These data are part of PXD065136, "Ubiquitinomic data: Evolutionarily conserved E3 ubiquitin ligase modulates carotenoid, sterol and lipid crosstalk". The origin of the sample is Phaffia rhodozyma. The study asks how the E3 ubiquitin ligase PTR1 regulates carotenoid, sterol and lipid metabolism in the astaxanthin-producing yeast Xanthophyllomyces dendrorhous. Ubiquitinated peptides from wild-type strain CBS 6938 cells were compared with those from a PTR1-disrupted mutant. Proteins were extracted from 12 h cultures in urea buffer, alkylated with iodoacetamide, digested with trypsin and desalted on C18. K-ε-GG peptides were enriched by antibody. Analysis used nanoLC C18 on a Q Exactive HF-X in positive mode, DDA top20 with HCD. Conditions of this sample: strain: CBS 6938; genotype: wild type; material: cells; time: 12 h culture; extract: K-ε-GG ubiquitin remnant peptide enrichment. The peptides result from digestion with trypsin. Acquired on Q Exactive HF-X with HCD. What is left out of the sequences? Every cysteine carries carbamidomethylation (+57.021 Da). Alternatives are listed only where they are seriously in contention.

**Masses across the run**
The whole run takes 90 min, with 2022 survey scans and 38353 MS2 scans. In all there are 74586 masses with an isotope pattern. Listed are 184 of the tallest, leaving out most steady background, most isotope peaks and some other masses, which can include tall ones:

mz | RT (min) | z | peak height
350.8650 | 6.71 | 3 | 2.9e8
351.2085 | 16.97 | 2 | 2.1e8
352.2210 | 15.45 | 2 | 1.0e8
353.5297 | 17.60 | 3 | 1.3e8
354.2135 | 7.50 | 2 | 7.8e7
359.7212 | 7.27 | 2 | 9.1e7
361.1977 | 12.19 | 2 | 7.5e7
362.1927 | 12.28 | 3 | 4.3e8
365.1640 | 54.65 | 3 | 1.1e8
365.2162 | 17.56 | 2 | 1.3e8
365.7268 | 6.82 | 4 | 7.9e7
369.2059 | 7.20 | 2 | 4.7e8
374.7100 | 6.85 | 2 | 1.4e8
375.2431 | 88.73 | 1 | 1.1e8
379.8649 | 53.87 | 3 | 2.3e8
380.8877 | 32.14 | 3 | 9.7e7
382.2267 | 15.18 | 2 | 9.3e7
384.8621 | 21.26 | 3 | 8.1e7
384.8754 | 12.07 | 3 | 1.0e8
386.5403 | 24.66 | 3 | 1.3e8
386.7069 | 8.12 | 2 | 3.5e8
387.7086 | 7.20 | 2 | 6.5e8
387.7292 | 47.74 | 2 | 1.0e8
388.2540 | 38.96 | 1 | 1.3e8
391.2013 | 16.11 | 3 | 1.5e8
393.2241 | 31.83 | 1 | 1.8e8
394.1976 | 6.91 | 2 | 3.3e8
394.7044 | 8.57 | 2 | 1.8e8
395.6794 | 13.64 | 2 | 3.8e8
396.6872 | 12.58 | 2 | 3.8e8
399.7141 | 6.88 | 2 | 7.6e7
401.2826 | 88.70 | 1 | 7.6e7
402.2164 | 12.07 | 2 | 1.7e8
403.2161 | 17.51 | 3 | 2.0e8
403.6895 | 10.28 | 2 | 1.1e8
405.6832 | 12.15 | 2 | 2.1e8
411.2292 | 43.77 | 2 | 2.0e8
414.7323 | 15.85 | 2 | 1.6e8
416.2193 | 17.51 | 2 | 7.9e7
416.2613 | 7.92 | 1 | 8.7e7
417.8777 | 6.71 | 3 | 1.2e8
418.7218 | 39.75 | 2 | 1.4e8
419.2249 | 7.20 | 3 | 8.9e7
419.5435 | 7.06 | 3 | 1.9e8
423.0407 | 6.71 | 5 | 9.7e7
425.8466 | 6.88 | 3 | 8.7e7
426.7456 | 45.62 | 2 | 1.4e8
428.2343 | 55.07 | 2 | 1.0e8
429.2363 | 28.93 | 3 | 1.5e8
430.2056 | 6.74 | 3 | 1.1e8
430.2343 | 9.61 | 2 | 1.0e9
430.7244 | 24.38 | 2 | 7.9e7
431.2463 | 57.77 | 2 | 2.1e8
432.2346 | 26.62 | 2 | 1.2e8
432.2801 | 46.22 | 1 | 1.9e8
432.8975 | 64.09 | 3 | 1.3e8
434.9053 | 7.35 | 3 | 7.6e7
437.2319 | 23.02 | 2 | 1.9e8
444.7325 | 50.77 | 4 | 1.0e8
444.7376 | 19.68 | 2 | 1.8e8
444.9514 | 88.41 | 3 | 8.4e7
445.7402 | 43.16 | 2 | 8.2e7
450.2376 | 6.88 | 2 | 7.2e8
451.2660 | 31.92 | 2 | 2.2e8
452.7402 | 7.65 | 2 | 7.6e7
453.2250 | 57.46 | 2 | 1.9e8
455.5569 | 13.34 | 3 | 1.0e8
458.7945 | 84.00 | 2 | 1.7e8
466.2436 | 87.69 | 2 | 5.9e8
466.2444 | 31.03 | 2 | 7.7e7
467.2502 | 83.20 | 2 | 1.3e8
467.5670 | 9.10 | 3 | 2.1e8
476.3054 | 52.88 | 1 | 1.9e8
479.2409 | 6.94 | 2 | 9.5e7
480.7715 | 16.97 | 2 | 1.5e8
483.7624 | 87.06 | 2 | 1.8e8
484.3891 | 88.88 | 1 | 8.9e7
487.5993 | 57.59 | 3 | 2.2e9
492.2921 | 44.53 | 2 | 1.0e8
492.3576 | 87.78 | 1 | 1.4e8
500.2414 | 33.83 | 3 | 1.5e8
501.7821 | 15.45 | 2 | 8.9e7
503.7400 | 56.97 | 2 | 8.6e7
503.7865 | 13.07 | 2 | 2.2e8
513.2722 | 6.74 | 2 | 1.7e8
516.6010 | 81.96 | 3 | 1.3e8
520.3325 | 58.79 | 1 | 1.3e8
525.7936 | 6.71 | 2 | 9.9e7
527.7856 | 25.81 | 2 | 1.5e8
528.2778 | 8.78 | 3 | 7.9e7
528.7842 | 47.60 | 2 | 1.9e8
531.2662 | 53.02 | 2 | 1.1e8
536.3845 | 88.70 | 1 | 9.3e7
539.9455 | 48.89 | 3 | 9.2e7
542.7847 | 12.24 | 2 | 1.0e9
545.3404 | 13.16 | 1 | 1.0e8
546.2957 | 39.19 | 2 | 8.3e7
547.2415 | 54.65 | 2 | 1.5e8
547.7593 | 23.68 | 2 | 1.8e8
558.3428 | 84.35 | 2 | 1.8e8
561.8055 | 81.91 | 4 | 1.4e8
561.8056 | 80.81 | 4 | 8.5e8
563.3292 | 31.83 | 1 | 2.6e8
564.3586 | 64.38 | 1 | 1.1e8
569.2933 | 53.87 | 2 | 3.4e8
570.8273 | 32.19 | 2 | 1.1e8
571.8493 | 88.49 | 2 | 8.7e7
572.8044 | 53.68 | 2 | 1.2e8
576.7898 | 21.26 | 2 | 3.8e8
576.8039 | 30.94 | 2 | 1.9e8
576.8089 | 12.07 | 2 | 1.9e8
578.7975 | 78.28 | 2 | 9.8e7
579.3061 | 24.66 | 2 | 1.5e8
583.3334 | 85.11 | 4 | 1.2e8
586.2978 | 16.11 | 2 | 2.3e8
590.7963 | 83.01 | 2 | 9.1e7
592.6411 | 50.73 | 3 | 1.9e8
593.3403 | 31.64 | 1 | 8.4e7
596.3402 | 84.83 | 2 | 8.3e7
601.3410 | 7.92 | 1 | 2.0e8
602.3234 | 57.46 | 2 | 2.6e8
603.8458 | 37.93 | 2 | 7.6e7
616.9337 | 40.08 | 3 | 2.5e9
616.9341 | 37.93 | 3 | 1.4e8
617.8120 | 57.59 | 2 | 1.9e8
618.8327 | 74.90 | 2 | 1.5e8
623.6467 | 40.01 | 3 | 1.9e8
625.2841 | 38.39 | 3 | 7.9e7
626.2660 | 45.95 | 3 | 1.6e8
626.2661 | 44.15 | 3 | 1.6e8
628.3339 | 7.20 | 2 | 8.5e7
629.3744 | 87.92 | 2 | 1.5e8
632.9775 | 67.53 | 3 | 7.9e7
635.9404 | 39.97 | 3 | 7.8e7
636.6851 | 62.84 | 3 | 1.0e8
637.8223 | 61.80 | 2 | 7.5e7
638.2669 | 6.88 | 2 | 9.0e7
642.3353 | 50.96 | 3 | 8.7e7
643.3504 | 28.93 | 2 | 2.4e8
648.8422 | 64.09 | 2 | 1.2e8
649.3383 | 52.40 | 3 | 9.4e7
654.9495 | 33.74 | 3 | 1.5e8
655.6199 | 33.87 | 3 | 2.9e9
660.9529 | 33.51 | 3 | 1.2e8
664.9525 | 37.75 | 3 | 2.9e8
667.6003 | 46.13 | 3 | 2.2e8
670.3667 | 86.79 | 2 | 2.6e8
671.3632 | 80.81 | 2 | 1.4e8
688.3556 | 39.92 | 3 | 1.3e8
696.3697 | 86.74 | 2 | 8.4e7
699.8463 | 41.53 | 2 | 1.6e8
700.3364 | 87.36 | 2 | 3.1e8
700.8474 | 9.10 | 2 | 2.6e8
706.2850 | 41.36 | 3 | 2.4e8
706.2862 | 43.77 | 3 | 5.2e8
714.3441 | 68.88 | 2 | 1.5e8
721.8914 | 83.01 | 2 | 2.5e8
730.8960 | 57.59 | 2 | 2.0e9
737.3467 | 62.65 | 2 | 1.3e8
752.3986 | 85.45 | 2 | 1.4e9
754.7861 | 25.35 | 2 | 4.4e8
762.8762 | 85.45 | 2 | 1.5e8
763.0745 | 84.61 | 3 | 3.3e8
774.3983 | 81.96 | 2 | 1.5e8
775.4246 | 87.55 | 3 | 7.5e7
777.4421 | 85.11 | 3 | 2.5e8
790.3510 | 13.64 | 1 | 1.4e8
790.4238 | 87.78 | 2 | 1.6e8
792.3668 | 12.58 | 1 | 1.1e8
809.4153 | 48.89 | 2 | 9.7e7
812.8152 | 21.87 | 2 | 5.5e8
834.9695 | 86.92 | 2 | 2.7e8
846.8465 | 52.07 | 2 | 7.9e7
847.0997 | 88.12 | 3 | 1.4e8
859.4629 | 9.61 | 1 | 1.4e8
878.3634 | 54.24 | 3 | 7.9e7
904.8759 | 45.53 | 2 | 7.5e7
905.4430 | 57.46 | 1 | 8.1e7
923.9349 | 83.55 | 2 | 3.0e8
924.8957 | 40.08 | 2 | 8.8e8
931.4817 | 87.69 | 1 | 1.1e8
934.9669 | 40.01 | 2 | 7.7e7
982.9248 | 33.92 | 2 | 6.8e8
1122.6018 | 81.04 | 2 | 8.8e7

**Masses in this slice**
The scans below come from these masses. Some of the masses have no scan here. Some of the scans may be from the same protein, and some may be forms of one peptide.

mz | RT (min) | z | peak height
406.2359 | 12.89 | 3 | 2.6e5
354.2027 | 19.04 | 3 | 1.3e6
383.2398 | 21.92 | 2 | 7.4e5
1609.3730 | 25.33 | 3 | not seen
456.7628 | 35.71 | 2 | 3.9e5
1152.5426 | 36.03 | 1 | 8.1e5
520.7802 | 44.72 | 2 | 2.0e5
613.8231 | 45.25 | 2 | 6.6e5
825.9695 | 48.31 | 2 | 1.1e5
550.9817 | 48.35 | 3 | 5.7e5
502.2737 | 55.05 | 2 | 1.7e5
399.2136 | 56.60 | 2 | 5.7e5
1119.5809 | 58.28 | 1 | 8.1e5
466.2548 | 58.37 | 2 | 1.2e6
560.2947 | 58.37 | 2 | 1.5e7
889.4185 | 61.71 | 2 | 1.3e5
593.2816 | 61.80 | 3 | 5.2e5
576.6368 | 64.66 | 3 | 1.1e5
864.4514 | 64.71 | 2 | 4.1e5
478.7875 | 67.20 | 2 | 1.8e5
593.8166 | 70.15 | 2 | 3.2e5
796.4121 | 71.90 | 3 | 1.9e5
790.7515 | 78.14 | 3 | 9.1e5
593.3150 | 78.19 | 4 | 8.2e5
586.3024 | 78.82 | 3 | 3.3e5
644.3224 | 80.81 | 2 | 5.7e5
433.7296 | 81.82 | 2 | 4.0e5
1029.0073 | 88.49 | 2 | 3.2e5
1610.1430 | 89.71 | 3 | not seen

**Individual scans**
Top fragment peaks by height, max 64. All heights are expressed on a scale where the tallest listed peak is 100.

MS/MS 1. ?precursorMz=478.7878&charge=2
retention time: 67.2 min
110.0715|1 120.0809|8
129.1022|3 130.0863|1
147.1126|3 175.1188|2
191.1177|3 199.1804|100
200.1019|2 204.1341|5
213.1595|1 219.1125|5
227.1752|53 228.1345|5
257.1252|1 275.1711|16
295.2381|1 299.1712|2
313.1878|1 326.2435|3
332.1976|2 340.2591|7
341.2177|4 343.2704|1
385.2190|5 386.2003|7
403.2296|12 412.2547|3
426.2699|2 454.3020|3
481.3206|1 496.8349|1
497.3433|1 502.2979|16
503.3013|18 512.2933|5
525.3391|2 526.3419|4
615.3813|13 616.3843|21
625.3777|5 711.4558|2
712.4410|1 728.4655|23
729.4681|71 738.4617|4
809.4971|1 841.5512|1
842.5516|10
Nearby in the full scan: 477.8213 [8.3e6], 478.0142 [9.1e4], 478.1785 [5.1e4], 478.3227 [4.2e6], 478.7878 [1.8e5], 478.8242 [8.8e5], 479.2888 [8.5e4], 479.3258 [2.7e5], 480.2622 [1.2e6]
Peak labels: 110.0715 imm. H, 120.0809 imm. F, 175.1188 y1, 191.1177 a2, 219.1125 b2, 332.1976 b3, 512.2933 y4, 625.3777 y5, 738.4617 y6, 809.4971 y7
ID: FALLSHLR
Estimated probability: 90%
Runners-up: n/a
Protein: Fog: zn-finger (A0A0F7SRE8, Phaffia rhodozyma)
Likely interfering peptide: IILLVQAGK (2+), giving 147.1126 y1, 204.1341 y2, 227.1752 b2, 275.1711 y3, 340.2591 b3, 403.2296 y4, 502.2979 y5, 615.3813 y6, 728.4655 y7, 841.5512 y8

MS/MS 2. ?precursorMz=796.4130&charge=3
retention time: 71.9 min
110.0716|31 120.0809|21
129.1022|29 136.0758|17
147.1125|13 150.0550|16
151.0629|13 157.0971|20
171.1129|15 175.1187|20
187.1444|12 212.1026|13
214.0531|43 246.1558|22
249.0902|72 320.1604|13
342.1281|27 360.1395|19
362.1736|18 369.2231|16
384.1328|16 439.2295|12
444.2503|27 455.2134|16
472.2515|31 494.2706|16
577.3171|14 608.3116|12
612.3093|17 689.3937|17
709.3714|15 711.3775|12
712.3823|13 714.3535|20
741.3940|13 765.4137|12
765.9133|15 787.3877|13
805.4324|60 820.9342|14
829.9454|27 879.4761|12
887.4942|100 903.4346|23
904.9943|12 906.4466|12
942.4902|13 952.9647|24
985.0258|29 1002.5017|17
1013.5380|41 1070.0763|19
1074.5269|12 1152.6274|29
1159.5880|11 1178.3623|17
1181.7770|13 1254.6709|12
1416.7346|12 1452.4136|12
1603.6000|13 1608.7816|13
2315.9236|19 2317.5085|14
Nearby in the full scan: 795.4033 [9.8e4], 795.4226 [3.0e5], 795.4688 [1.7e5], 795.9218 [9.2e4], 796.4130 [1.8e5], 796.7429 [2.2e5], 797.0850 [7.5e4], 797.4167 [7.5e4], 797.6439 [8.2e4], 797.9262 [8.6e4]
Peak labels: 110.0716 imm. H, 136.0758 imm. Y, 175.1187 y1, 246.1558 y2, 249.0902 b2, 362.1736 b3, 472.2515 y4, 765.4137 y13++, 765.9133 y13++ 13C, 805.4324 y7, 820.9342 y14-H2O++, 829.9454 y14++, 879.4761 y15++, 942.4902 y8, 985.0258 y17++, 1013.5380 y18++, 1070.0763 y19++, 1152.6274 y10, 1416.7346 y12
ID: TM[Oxidation]LGPNVQ[Deamidated]IYTPIHPVHPEAR
Estimated probability: 95%
Runners-up: n/a
Protein: Maltose o-acetyltransferase (A0A0F7SPN8, Phaffia rhodozyma)

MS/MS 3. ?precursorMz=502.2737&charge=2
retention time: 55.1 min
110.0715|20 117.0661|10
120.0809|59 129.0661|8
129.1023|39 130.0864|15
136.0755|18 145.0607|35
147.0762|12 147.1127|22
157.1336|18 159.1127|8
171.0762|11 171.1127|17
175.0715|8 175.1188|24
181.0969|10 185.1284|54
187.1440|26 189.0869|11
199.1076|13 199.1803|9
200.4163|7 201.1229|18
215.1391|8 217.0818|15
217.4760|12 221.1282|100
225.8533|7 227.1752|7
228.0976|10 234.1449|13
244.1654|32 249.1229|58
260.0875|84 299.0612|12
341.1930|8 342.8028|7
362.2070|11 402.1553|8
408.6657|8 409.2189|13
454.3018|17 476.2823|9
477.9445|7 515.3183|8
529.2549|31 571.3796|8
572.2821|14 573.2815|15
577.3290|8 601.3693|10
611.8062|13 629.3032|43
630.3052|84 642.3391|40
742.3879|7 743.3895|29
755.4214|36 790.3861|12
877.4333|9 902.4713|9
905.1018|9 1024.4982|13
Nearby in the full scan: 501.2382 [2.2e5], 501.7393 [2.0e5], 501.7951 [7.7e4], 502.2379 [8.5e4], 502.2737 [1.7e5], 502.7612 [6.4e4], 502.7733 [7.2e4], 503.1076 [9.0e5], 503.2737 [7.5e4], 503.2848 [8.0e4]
Peak labels: 110.0715 imm. H, 120.0809 imm. F, 129.1023 y1-H2O, 130.0864 y1-NH3, 147.1127 y1, 221.1282 a2, 249.1229 b2, 341.1930 y3, 362.2070 b3, 529.2549 y5, 642.3391 y6, 755.4214 y7
ID: TFILGMGHK
Estimated probability: 99%
Runners-up: n/a
Protein: 3-hydroxybutyryl-dehydrogenase (A0A0F7STN1, Phaffia rhodozyma)
Likely interfering peptide: SGDLGYFSR (2+), giving 145.0607 b2, 175.1188 y1, 260.0875 b3, 409.2189 y3, 572.2821 y4, 629.3032 y5, 742.3879 y6

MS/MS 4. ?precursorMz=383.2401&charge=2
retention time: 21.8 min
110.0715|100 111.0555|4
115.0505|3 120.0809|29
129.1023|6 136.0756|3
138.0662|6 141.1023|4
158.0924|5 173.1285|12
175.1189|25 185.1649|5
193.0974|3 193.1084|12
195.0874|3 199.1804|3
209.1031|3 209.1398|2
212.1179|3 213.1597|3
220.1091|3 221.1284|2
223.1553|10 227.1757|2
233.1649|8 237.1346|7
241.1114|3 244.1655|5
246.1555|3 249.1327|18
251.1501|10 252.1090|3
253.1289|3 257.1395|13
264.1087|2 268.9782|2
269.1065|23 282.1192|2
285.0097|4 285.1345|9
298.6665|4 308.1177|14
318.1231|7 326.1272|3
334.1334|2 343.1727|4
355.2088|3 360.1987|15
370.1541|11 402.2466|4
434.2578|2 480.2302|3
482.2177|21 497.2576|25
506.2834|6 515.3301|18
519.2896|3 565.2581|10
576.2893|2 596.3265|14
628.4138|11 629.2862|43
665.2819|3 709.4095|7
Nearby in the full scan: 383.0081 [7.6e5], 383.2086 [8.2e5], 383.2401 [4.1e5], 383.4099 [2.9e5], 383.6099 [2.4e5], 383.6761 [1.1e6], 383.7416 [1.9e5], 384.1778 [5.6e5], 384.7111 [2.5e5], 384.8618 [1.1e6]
Peak labels: 110.0715 imm. H, 158.0924 y1-NH3, 175.1189 y1, 223.1553 a2, 251.1501 b2, 402.2466 y4, 515.3301 y5, 628.4138 y6
ID: HLIAVGR
Estimated probability: 98%
Runners-up: n/a
Protein: General substrate transporter (A0A0F7SUP0, Phaffia rhodozyma)

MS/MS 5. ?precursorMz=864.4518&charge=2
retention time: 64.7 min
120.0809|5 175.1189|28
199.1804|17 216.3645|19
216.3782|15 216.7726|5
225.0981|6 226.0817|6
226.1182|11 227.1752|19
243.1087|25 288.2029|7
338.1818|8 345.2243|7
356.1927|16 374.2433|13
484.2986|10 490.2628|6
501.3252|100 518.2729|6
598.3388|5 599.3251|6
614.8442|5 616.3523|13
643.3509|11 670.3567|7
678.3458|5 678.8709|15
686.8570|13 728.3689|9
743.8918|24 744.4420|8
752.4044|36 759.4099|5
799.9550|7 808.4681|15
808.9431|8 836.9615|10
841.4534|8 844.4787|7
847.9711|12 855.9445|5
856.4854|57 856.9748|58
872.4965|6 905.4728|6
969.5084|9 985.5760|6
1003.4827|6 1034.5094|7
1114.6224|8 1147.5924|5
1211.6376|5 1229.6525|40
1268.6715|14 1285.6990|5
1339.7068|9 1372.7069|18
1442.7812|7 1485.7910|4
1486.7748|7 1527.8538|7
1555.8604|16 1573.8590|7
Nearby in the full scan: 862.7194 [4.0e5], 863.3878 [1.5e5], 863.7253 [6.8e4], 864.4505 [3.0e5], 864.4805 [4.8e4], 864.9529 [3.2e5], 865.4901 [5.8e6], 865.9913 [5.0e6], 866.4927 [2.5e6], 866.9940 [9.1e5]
Peak labels: 225.0981 b2-H2O, 226.0817 b2-NH3, 243.1087 b2, 338.1818 b3-H2O, 356.1927 b3, 490.2628 y5, 678.3458 y13-NH3++, 686.8570 y13++, 855.9445 prec-NH3++, 905.4728 y9, 1034.5094 y10, 1147.5924 y11, 1372.7069 y13, 1485.7910 y14
ID: QNLPQLENSTIANASK
Estimated probability: 90%
Runners-up: n/a
Protein: Transketolase (A0A0F7SRS6, Phaffia rhodozyma)

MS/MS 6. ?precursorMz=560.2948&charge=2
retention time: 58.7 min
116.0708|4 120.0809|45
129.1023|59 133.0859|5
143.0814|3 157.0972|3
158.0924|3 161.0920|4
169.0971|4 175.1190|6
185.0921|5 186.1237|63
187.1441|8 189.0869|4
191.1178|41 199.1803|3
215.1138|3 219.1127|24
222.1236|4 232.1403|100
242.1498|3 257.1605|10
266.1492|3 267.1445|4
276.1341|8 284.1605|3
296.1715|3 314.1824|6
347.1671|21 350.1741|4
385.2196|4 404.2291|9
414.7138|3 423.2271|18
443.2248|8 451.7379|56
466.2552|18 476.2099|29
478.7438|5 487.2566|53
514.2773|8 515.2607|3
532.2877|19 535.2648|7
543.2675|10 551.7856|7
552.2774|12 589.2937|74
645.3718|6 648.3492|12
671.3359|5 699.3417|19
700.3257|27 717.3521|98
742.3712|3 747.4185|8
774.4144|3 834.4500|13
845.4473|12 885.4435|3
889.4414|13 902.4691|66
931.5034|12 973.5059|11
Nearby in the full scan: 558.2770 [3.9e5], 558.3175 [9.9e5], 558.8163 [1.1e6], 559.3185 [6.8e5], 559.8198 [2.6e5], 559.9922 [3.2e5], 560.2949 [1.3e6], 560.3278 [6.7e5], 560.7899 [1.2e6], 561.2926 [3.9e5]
Peak labels: 158.0924 y1-NH3, 161.0920 a2, 175.1190 y1, 189.0869 b2, 466.2552 y8++, 535.2648 y4, 551.7856 prec-NH3++, 648.3492 y5, 747.4185 y6, 834.4500 y7, 931.5034 y8
ID: STPSVLCLSR
Estimated probability: 90%
Runners-up: n/a
Protein: Transketolase (A0A0F7SRS6, Phaffia rhodozyma)

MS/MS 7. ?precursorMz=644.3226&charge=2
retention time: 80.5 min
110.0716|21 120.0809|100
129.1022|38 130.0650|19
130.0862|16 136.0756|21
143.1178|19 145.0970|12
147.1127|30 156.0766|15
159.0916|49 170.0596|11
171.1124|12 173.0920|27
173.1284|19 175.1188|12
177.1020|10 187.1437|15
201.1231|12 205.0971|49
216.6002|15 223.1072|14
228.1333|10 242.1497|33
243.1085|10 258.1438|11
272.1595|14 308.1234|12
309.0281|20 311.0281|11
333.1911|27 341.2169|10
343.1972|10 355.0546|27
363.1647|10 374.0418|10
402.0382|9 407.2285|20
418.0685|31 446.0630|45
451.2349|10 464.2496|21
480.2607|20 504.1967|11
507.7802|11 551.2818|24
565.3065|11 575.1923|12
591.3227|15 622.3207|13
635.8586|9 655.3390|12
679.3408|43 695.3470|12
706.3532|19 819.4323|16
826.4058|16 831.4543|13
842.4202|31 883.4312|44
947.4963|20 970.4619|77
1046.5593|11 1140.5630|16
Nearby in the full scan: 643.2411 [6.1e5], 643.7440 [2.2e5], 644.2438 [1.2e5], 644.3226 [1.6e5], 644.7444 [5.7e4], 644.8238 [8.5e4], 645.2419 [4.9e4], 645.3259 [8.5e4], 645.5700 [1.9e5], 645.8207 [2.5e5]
Peak labels: 120.0809 imm. F, 129.1022 y1-H2O, 130.0862 y1-NH3, 136.0756 imm. Y, 147.1127 y1, 177.1020 a2, 205.0971 b2, 258.1438 GLS internal, 363.1647 FGAS internal, 407.2285 y3, 464.2496 y4, 551.2818 y5, 622.3207 y6, 679.3408 y7, 826.4058 y8, 883.4312 y9, 970.4619 y10, 1140.5630 y12
ID: FGLSGFGASGPYK
Estimated probability: 99%
Runners-up: n/a
Protein: Transketolase (A0A0F7SRS6, Phaffia rhodozyma)

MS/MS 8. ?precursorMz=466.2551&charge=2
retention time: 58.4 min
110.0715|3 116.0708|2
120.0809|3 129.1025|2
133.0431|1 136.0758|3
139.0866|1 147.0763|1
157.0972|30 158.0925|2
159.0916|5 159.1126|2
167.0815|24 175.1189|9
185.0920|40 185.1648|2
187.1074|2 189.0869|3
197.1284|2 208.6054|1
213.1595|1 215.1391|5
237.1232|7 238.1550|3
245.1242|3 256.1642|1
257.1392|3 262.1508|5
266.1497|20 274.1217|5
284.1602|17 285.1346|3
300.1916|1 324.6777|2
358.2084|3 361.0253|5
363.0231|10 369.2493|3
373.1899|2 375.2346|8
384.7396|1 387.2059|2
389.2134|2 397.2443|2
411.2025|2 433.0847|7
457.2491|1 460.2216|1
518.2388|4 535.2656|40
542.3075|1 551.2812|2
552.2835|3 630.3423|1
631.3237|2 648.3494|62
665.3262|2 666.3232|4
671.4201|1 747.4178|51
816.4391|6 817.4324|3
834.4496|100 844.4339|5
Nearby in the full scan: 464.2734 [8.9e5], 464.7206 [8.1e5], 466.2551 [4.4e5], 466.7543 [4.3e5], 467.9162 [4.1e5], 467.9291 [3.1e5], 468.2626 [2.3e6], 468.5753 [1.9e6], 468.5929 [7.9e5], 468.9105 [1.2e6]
Compared with scan 6, this peptide measures about 188.08 Da lighter. The two peak together, so the shorter may have broken off the longer in the ion source. The peaks in common include scan 6's y1, y4, y5, y6 and y7.
Peak labels: 133.0431 imm. C(cam), 157.0972 a2, 158.0925 y1-NH3, 159.1126 SV-CO internal, 167.0815 b2-H2O, 175.1189 y1, 185.0920 b2, 185.1648 VL-CO internal, 187.1074 SV internal, 213.1595 VL internal, 245.1242 y2-NH3, 256.1642 a3, 262.1508 y2, 266.1497 b3-H2O, 274.1217 LC internal, 284.1602 b3, 300.1916 SVL internal, 324.6777 y5++, 358.2084 y3-NH3, 369.2493 a4, 373.1899 VLC internal, 375.2346 y3, 387.2059 LCL internal, 397.2443 b4, 457.2491 prec-H2O++, 460.2216 SVLC internal, 518.2388 y4-NH3, 535.2656 y4, 630.3423 y5-H2O, 631.3237 y5-NH3, 648.3494 y5, 747.4178 y6, 816.4391 y7-H2O, 834.4496 y7
ID: PSVLCLSR
Estimated probability: 99%
Runners-up: n/a
Protein: Transketolase (A0A0F7SRS6, Phaffia rhodozyma)

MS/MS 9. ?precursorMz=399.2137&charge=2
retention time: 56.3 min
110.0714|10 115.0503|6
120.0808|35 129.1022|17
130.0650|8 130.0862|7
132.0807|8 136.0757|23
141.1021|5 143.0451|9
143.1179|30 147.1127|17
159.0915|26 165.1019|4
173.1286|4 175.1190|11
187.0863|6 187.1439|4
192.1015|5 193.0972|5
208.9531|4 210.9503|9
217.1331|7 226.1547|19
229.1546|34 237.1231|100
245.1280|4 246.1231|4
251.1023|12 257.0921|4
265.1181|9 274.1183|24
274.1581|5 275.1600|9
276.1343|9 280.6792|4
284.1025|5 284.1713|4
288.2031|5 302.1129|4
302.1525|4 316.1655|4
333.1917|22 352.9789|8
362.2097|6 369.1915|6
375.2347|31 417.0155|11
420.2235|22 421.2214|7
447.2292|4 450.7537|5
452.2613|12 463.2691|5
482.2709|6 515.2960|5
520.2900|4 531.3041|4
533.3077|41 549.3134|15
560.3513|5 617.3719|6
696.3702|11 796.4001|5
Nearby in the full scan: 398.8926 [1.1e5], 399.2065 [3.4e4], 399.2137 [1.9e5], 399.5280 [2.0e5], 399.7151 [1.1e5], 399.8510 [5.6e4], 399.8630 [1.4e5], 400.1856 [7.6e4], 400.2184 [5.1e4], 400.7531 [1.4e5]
Peak labels: 136.0757 imm. Y, 175.1190 y1, 237.1231 a2, 265.1181 b2, 375.2347 y3, 515.2960 y5-H2O, 533.3077 y5, 696.3702 y6
ID: TYASLSR
Estimated probability: 40%
Runners-up: n/a
Protein: Lysophospholipase (A0A0F7SK77, Phaffia rhodozyma), if the peptide is right

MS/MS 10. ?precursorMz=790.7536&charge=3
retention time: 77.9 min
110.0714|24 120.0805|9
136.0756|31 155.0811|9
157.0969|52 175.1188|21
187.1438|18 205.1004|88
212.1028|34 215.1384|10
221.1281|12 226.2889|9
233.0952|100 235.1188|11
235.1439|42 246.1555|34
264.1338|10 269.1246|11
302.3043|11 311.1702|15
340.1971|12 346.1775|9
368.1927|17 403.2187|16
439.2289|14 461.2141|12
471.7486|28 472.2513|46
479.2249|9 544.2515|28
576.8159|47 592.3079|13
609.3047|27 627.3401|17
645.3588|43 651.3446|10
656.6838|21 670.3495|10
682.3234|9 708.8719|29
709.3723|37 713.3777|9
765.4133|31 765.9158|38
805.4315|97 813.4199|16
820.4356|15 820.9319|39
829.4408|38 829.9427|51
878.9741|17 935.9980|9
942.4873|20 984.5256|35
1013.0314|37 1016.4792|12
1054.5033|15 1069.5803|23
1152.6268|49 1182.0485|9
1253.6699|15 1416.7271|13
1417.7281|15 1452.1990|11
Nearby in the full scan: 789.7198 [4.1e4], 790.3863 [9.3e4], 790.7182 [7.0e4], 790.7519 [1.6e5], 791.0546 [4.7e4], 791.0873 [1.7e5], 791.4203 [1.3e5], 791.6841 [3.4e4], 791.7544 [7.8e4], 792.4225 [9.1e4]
Against scan 2, this peptide measures about 16.98 Da lighter. The peaks in common include scan 2's y1, y2, y4, y7, y8, y10, y12 and y13++.
Peak labels: 110.0714 imm. H, 136.0756 imm. Y, 155.0811 GP internal, 175.1188 y1, 205.1004 a2, 212.1028 PN internal, 233.0952 b2, 235.1188 HP internal, 246.1555 y2, 269.1246 GPN internal, 311.1702 PNV internal, 346.1775 b3, 368.1927 GPNV internal, 403.2187 y7++, 439.2289 PNVQ internal, 471.7486 y8++, 472.2513 y4, 576.8159 y10++, 609.3047 y5, 627.3401 y11++, 708.8719 y12++, 709.3723 y12++ 13C, 765.4133 y13++, 765.9158 y13++ 13C, 805.4315 y7, 820.4356 y14-H2O++, 820.9319 y14-NH3++, 829.4408 y14++, 829.9427 y14++ 13C, 878.9741 y15++, 935.9980 y16++, 942.4873 y8, 984.5256 y17++, 1013.0314 y18++, 1069.5803 y19++, 1152.6268 y10, 1253.6699 y11, 1416.7271 y12, 1417.7281 y12 13C
ID: TMLGPNVQIYTPIHPVHPEAR
Estimated probability: 99%
Runners-up: n/a
Protein: Maltose o-acetyltransferase (A0A0F7SPN8, Phaffia rhodozyma)

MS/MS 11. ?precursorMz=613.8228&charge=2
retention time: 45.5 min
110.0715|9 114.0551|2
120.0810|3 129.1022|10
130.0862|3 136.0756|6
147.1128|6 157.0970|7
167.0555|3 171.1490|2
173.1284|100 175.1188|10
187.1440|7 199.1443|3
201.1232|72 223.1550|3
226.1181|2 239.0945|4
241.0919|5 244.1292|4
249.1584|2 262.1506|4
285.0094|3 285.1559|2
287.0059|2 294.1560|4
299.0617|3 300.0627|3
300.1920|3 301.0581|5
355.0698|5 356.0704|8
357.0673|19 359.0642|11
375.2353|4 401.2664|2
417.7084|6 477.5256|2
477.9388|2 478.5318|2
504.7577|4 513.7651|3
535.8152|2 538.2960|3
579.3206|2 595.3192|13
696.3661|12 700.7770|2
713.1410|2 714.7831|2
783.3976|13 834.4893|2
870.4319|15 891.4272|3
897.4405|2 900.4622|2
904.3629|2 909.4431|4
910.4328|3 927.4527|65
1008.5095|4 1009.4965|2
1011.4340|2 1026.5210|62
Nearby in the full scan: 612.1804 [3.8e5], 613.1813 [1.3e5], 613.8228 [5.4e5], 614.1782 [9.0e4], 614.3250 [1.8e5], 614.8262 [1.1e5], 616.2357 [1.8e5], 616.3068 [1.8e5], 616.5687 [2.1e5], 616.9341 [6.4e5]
Peak labels: 129.1022 VG-CO internal, 136.0756 imm. Y, 157.0970 VG internal, 171.1490 VV-CO internal, 173.1284 a2, 175.1188 y1, 199.1443 VV internal, 201.1232 b2, 226.1181 VGS-H2O internal, 244.1292 VGS internal, 262.1506 y2, 300.1920 b3, 375.2353 y3, 504.7577 y10-H2O++, 513.7651 y10++, 538.2960 y4, 595.3192 y5, 696.3661 y6, 783.3976 y7, 870.4319 y8, 909.4431 y9-H2O, 910.4328 y9-NH3, 927.4527 y9, 1008.5095 y10-H2O, 1009.4965 y10-NH3, 1026.5210 y10
ID: TVVGSSTGYLSR
Estimated probability: 99%
Runners-up: n/a
Protein: Protein kinase (A0A0F7SKL6, Phaffia rhodozyma)

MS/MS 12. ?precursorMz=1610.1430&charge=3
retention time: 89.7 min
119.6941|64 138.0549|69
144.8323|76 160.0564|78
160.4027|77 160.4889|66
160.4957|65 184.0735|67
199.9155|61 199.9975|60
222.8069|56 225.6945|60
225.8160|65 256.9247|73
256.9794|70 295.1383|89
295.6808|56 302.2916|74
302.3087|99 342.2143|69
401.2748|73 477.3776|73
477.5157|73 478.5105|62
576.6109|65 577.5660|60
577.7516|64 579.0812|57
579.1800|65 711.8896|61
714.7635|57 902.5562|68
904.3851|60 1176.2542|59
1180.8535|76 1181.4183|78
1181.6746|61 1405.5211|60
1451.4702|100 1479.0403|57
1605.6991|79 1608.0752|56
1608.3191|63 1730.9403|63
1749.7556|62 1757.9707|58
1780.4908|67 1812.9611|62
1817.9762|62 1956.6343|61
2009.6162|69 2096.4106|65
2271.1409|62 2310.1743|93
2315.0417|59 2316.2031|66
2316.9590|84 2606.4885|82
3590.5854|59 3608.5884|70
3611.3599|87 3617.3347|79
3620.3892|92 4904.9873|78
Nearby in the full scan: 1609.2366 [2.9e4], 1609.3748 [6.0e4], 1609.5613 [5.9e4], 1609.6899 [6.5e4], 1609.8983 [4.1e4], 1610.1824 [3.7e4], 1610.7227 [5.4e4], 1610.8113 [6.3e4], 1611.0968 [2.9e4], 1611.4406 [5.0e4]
Peak labels: none
ID: unassigned

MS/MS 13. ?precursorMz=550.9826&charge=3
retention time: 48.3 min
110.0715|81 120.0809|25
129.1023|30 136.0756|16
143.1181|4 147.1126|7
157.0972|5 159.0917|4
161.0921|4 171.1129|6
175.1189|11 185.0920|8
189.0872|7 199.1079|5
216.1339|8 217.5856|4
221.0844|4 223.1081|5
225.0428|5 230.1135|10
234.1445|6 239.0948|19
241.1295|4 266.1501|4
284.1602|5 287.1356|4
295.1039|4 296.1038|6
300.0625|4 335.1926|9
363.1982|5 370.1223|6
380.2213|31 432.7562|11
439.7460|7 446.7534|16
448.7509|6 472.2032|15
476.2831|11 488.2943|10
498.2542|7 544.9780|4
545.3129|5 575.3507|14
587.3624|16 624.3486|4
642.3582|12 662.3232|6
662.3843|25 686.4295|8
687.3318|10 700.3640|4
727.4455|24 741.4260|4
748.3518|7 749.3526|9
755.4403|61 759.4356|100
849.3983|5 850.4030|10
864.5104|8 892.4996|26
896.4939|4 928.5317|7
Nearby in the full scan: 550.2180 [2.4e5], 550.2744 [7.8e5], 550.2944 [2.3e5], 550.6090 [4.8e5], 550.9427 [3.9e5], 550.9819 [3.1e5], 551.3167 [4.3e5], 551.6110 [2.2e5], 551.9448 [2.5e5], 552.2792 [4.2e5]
Peak labels: 110.0715 imm. H, 157.0972 PS-CO internal, 161.0921 ST-CO internal, 175.1189 y1, 185.0920 PS internal, 189.0872 ST internal, 241.1295 b2-NH3, 266.1501 PSV-H2O internal, 284.1602 PSV internal, 363.1982 y3, 380.2213 y7++, 439.7460 y8-H2O++, 446.7534 b8++, 448.7509 y8++, 476.2831 y4, 544.9780 prec-H2O+++, 545.3129 prec-H2O+++ 13C, 575.3507 y5, 624.3486 b6-H2O, 642.3582 b6, 662.3843 y6, 727.4455 a7, 741.4260 y7-H2O, 755.4403 b7, 759.4356 y7, 864.5104 a8, 892.4996 b8, 896.4939 y8
ID: TRLPSSLHPSVISTR
Estimated probability: 99%
Runners-up: n/a
Protein: Protein kinase (A0A0F7SKL6, Phaffia rhodozyma)

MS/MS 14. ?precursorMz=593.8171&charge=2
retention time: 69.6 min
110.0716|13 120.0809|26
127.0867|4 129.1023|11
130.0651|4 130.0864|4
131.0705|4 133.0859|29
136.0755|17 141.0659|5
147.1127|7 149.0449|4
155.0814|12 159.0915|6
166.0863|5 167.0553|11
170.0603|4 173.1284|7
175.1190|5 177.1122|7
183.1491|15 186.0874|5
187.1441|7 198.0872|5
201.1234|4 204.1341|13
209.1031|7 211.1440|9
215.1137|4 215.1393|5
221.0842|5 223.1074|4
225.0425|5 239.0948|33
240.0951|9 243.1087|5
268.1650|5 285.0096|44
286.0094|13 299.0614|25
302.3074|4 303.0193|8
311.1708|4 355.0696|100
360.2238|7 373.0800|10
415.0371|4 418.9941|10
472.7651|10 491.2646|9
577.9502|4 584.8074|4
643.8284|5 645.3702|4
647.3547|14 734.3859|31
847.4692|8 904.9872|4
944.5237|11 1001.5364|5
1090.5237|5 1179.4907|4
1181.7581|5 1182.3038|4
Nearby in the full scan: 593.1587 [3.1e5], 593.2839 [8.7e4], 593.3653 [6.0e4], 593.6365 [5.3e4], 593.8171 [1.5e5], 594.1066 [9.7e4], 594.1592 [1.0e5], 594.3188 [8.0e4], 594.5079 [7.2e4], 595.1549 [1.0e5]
Peak labels: 129.1023 y1-H2O, 130.0864 y1-NH3, 147.1127 y1, 186.0874 b3, 204.1341 y2, 215.1137 a4, 243.1087 b4, 360.2238 y4, 472.7651 y10++, 491.2646 y5, 584.8074 prec-H2O++, 647.3547 y7, 734.3859 y8, 847.4692 y9, 944.5237 y10, 1001.5364 y11
ID: GGAGPLSGVMGVGK
Estimated probability: 99%
Runners-up: n/a
Protein: Protein tyrosine kinase 9/actin monomer-binding protein (A0A0F7SM94, Phaffia rhodozyma)

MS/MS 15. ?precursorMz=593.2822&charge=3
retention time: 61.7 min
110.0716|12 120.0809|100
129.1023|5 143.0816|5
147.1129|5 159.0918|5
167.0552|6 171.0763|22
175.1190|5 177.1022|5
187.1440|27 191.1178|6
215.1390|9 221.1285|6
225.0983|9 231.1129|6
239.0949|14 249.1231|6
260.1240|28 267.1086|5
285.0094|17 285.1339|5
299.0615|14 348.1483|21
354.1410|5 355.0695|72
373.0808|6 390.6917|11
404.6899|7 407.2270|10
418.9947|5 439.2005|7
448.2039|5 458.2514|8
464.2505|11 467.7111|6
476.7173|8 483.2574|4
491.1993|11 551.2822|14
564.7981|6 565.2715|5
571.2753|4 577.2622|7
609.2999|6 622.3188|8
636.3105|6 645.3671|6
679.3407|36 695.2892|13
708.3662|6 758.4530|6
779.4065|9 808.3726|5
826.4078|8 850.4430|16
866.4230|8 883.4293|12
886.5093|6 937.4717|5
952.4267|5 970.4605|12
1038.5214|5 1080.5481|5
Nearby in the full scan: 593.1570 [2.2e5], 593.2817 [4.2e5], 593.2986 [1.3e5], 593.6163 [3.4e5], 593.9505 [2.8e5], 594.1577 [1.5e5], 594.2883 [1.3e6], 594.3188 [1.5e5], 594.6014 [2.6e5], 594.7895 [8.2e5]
Against scan 7, this peptide measures about 490.19 Da heavier. The peaks in common include that scan's y3, y4, y5, y6, y7, y8, y9 and y10. Moved by the same mass: that scan's b2 to 695.2892 (b6 here).
Peak labels: 110.0716 imm. H, 120.0809 imm. F, 129.1023 y1-H2O, 147.1129 y1, 225.0983 b2, 267.1086 HE internal, 285.1339 HF internal, 348.1483 b6++, 354.1410 b3, 404.6899 b7++, 407.2270 y3, 439.2005 b8-H2O++, 448.2039 b8++, 464.2505 y4, 467.7111 b9-H2O++, 476.7173 b9++, 491.1993 b4, 551.2822 y5, 622.3188 y6, 679.3407 y7, 695.2892 b6, 808.3726 b7, 826.4078 y8, 883.4293 y9, 952.4267 b9, 970.4605 y10
ID: SHEHFGLSGFGASGPYK
Estimated probability: 99%
Runners-up: n/a
Protein: Transketolase (A0A0F7SRS6, Phaffia rhodozyma)

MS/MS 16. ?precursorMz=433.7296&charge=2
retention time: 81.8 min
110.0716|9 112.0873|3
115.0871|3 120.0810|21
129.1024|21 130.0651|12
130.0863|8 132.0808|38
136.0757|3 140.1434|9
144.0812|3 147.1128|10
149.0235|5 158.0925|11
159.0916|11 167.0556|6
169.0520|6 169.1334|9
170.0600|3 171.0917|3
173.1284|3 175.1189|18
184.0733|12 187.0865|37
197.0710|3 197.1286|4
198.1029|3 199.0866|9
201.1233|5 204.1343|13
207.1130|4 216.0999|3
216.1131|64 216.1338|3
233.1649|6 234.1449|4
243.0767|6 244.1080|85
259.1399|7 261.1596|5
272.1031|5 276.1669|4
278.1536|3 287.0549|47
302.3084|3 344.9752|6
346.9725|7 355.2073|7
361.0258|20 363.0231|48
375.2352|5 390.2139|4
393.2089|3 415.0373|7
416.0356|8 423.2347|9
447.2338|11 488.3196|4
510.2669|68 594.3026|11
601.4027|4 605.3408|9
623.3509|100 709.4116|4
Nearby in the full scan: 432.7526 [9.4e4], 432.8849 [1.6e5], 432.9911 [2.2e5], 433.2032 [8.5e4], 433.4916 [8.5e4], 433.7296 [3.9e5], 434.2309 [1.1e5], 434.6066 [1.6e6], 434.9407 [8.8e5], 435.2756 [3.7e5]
Peak labels: 112.0873 imm. R-NH3, 120.0810 imm. F, 158.0925 y1-NH3, 159.0916 imm. W, 173.1284 LS-CO internal, 175.1189 y1, 201.1233 LS internal, 216.1131 a2, 244.1080 b2, 259.1399 y2-NH3, 276.1669 y2, 423.2347 y3, 510.2669 y4, 605.3408 y5-H2O, 623.3509 y5
ID: GWLSFTR
Estimated probability: 99%
Runners-up: n/a
Protein: General substrate transporter (A0A0F7SUP0, Phaffia rhodozyma)

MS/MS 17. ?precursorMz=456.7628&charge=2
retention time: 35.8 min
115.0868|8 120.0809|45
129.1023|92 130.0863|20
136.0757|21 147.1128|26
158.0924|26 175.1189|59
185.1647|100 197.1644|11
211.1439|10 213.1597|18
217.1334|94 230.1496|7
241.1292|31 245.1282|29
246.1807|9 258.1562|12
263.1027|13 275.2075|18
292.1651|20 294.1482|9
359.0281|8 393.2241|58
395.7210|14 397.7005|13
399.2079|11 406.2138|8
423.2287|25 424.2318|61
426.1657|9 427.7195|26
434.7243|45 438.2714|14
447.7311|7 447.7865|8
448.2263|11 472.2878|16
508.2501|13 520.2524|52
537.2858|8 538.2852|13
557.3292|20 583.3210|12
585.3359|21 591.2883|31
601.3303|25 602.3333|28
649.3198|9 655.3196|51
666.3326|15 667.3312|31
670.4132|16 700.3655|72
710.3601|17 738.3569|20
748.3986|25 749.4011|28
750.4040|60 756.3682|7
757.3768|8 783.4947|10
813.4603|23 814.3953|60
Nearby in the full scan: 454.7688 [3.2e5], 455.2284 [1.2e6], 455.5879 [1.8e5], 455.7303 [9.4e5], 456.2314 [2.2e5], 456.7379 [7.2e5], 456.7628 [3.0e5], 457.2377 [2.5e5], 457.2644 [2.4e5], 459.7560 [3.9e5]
Peak labels: 120.0809 imm. F, 129.1023 y1-H2O, 130.0863 y1-NH3, 136.0757 imm. Y, 147.1128 y1, 185.1647 a2, 213.1597 b2, 275.2075 y2, 426.1657 DFY internal, 438.2714 y3, 585.3359 y4, 700.3655 y5, 748.3986 b6-H2O
ID: VIDFYKK
Estimated probability: 99%
Runners-up: n/a
Protein: Transketolase (A0A0F7SRS6, Phaffia rhodozyma)
Likely interfering peptide: TRFDAFR (2+), giving 175.1189 y1, 258.1562 b2, 393.2241 y3, 508.2501 y4, 520.2524 b4, 591.2883 b5, 655.3196 y5, 738.3569 b6

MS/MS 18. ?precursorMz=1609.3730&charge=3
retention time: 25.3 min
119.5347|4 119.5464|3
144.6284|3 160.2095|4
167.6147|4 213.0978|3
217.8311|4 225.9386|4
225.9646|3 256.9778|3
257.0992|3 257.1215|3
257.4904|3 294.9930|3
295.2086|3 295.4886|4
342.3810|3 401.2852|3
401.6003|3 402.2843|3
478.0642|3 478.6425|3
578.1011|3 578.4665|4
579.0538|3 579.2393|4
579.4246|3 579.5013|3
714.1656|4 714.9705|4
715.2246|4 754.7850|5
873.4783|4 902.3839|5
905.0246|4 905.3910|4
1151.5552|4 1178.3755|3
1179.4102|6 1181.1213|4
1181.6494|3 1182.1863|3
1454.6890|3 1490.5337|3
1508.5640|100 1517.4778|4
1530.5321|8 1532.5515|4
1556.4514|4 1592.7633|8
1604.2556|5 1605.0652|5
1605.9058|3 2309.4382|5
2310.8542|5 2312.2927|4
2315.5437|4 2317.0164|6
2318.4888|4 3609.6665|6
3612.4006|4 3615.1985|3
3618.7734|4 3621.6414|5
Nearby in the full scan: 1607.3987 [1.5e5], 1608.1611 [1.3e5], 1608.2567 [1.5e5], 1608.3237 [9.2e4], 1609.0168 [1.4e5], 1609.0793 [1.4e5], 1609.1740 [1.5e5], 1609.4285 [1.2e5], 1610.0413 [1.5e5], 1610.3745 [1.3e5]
Peak labels: none
ID: no confident match

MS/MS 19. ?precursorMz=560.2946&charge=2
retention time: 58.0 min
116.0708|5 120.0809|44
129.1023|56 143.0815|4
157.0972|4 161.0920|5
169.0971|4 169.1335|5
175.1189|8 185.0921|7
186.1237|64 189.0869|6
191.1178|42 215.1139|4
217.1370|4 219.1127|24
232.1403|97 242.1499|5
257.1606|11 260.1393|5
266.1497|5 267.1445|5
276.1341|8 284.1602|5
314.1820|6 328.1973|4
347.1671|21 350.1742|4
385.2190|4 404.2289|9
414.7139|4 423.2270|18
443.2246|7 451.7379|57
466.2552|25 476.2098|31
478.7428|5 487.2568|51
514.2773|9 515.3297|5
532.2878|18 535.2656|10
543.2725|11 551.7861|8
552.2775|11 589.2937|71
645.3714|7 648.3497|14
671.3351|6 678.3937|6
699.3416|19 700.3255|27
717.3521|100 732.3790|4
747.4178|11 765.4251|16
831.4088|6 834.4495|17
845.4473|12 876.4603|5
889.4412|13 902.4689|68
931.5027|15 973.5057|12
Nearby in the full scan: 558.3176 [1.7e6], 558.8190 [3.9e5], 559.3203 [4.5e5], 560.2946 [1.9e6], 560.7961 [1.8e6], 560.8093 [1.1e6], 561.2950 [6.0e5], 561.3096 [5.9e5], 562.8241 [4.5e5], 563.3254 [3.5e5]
The same precursor as scan 6. The peaks in common include that scan's b2, y1, y4, y5, y6, y7, y8 and y8++.
Peak labels: 161.0920 a2, 175.1189 y1, 189.0869 b2, 466.2552 y8++, 535.2656 y4, 551.7861 prec-NH3++, 648.3497 y5, 747.4178 y6, 834.4495 y7, 931.5027 y8
ID: STPSVLCLSR
Estimated probability: 90%
Runners-up: n/a
Protein: Transketolase (A0A0F7SRS6, Phaffia rhodozyma)

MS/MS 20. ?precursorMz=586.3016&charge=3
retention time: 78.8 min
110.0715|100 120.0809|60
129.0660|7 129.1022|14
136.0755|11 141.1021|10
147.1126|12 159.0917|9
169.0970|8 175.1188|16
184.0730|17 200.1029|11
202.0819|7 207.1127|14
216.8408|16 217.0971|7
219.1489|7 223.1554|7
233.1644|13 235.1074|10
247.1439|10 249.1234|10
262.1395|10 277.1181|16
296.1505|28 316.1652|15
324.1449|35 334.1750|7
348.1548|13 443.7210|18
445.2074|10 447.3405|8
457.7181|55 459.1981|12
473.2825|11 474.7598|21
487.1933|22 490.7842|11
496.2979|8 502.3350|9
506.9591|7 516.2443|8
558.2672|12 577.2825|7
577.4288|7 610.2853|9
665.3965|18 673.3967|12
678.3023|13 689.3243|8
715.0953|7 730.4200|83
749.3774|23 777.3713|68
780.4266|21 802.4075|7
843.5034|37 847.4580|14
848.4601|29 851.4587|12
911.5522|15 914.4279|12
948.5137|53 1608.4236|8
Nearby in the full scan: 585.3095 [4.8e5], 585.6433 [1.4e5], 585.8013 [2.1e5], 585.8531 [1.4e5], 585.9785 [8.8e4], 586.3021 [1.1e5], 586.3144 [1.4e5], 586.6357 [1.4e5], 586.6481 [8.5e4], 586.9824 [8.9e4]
Peak labels: 120.0809 imm. F, 129.1022 y1-H2O, 136.0755 imm. Y, 147.1126 y1, 207.1127 a2, 217.0971 b2-H2O, 235.1074 b2, 316.1652 b3-H2O, 334.1750 b3, 348.1548 FEA internal, 474.7598 y7++, 502.3350 y3, 610.2853 b5, 665.3965 y4, 689.3243 PADYK[GG] internal, 780.4266 y5, 802.4075 PADYK[GG]L internal, 851.4587 y6, 948.5137 y7
ID: FSVFEAQPADYK[GG]LK
Estimated probability: 99%
Runners-up: n/a
Protein: Transketolase (A0A0F7SRS6, Phaffia rhodozyma)

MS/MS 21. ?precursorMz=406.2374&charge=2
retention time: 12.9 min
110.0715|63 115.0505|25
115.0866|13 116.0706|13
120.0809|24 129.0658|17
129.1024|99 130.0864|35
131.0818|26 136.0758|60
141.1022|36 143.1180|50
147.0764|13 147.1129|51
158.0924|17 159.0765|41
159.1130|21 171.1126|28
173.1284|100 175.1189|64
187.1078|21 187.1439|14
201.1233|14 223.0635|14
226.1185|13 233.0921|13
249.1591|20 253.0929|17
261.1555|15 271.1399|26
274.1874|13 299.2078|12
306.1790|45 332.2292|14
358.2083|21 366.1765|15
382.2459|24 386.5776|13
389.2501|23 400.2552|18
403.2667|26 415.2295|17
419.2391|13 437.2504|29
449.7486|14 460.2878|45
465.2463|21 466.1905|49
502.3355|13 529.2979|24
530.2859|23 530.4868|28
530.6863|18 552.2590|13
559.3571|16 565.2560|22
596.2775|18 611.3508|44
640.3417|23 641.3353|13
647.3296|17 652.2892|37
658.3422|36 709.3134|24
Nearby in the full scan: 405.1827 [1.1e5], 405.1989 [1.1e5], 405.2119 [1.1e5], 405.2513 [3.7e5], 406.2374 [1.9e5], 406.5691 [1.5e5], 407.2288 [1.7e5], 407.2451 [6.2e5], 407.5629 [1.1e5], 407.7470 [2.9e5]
Peak labels: 129.1024 y1-H2O, 130.0864 y1-NH3, 147.1129 y1, 382.2459 b4, 529.2979 y5
ID: KGPVGEPK
Estimated probability: 35%
Runners-up: n/a
Protein: Proline-rich protein PRCC (A0A0F7SFH8, Phaffia rhodozyma), if the peptide is right

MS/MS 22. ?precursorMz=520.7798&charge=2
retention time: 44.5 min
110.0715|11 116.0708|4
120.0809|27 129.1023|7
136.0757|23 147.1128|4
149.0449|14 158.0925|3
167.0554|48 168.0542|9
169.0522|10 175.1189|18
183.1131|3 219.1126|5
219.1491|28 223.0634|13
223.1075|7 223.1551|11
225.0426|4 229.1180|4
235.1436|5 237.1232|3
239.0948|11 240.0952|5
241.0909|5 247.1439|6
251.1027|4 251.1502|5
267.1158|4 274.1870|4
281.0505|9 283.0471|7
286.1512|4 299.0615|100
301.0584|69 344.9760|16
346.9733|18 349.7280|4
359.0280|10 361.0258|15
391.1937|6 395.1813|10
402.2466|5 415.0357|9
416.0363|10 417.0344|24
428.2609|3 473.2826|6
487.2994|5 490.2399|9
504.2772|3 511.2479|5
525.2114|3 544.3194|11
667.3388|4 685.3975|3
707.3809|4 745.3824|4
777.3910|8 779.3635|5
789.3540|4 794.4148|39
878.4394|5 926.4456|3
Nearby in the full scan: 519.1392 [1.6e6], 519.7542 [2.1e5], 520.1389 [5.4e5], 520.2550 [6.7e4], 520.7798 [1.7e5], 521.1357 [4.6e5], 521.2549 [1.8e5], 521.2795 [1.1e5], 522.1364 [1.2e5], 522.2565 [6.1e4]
Peak labels: 120.0809 imm. F, 136.0757 imm. Y, 158.0925 y1-NH3, 175.1189 y1, 219.1491 a2, 247.1439 b2, 274.1870 y2, 402.2466 y4, 473.2826 y5, 544.3194 y6, 707.3809 y7, 777.3910 y8-NH3, 794.4148 y8
ID: FVSYAAGAVR
Estimated probability: 99%
Runners-up: n/a
Protein: Transketolase (A0A0F7SRS6, Phaffia rhodozyma)

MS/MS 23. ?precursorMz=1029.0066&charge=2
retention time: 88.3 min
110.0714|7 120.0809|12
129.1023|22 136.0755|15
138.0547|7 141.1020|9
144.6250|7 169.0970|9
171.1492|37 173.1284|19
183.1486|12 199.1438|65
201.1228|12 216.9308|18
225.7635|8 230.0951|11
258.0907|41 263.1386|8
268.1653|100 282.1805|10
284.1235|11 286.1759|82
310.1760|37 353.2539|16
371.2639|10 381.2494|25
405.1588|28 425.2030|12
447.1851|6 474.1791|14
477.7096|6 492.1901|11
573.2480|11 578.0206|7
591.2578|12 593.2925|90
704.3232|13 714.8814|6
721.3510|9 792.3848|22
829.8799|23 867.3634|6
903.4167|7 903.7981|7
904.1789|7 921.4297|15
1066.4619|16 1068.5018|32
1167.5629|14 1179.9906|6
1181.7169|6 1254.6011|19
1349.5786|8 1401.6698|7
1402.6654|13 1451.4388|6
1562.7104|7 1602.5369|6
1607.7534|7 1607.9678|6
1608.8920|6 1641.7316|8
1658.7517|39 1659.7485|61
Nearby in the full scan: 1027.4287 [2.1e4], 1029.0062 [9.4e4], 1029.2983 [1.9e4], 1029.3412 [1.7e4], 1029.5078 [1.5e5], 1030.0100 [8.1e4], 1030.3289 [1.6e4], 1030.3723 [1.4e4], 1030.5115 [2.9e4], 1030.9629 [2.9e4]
Peak labels: 120.0809 imm. F, 129.1023 y1-H2O, 136.0755 imm. Y, 141.1020 PA-CO internal, 169.0970 PA internal, 171.1492 a2, 173.1284 SL-CO internal, 199.1438 b2, 201.1228 SL internal, 230.0951 PC-CO internal, 258.0907 PC internal, 268.1653 b3-H2O, 284.1235 PAD internal, 286.1759 b3, 310.1760 y2, 381.2494 b4-H2O, 405.1588 PCF internal, 425.2030 y3, 447.1851 PADY internal, 492.1901 PCFS internal, 591.2578 PCFSV internal, 593.2925 y5, 704.3232 y6-NH3, 721.3510 y6, 792.3848 y7, 829.8799 y14++, 903.4167 y8-H2O, 921.4297 y8, 1068.5018 y9, 1167.5629 y10, 1254.6011 y11, 1401.6698 y12, 1402.6654 y12 13C, 1641.7316 y14-NH3, 1658.7517 y14, 1659.7485 y14 13C
ID: VVSLPCFSVFEAQPADYK
Estimated probability: 99%
Runners-up: n/a
Protein: Transketolase (A0A0F7SRS6, Phaffia rhodozyma)

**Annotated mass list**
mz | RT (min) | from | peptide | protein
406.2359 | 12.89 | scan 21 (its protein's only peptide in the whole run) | KGPVGEPK (only a guess) | Proline-rich protein PRCC (A0A0F7SFH8), if the peptide is right (rests on one peptide)
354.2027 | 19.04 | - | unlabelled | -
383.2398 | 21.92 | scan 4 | HLIAVGR | General substrate transporter (A0A0F7SUP0)
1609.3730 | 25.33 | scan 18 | unlabelled | -
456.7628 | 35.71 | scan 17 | VIDFYKK | Transketolase (A0A0F7SRS6)
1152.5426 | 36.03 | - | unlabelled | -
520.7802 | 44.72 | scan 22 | FVSYAAGAVR | Transketolase (A0A0F7SRS6)
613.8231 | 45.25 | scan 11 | TVVGSSTGYLSR | Protein kinase (A0A0F7SKL6)
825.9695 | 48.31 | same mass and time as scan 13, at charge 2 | TRLPSSLHPSVISTR | Protein kinase (A0A0F7SKL6)
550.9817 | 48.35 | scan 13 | TRLPSSLHPSVISTR | Protein kinase (A0A0F7SKL6)
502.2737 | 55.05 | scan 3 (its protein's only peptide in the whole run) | TFILGMGHK | 3-hydroxybutyryl-dehydrogenase (A0A0F7STN1) (rests on one peptide)
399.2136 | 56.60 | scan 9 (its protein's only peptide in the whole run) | TYASLSR (only a guess) | Lysophospholipase (A0A0F7SK77), if the peptide is right (rests on one peptide)
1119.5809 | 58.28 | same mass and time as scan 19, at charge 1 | STPSVLCLSR | Transketolase (A0A0F7SRS6)
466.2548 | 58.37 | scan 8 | PSVLCLSR | Transketolase (A0A0F7SRS6)
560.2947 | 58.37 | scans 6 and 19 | STPSVLCLSR | Transketolase (A0A0F7SRS6)
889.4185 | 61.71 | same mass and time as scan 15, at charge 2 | SHEHFGLSGFGASGPYK | Transketolase (A0A0F7SRS6)
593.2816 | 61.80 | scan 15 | SHEHFGLSGFGASGPYK | Transketolase (A0A0F7SRS6)
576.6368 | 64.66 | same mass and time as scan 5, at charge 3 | QNLPQLENSTIANASK | Transketolase (A0A0F7SRS6)
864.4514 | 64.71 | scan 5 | QNLPQLENSTIANASK | Transketolase (A0A0F7SRS6)
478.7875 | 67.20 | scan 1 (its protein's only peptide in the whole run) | FALLSHLR | Fog: zn-finger (A0A0F7SRE8) (rests on one peptide)
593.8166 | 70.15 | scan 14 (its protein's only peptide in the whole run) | GGAGPLSGVMGVGK | Protein tyrosine kinase 9/actin monomer-binding protein (A0A0F7SM94) (rests on one peptide)
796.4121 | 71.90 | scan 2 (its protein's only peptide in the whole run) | TM[Oxidation]LGPNVQ[Deamidated]IYTPIHPVHPEAR | Maltose o-acetyltransferase (A0A0F7SPN8) (rests on one peptide)
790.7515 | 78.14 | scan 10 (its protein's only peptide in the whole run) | TMLGPNVQIYTPIHPVHPEAR | Maltose o-acetyltransferase (A0A0F7SPN8) (rests on one peptide)
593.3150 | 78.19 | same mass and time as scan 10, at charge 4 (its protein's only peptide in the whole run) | TMLGPNVQIYTPIHPVHPEAR | Maltose o-acetyltransferase (A0A0F7SPN8) (rests on one peptide)
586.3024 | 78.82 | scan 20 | FSVFEAQPADYK[GG]LK | Transketolase (A0A0F7SRS6)
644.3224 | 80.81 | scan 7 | FGLSGFGASGPYK | Transketolase (A0A0F7SRS6)
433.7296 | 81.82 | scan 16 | GWLSFTR | General substrate transporter (A0A0F7SUP0)
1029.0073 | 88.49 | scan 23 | VVSLPCFSVFEAQPADYK | Transketolase (A0A0F7SRS6)
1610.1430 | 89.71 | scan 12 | unlabelled | -

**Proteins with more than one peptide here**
- Scans 4 and 16: 2 peptides of General substrate transporter (A0A0F7SUP0, Phaffia rhodozyma). These scans cover residues 243-249 and 533-539 of its 557 residues.
- Scans 5, 6, 7, 8, 15, 17, 19, 20, 22 and 23: 9 peptides of Transketolase (A0A0F7SRS6, Phaffia rhodozyma). These scans cover residues 443-452, 517-542, 583-602, 625-641 and 661-667 of its 686 residues.
- Scans 11 and 13: 2 peptides of Protein kinase (A0A0F7SKL6, Phaffia rhodozyma). These scans cover residues 439-450 and 1074-1088 of its 1347 residues.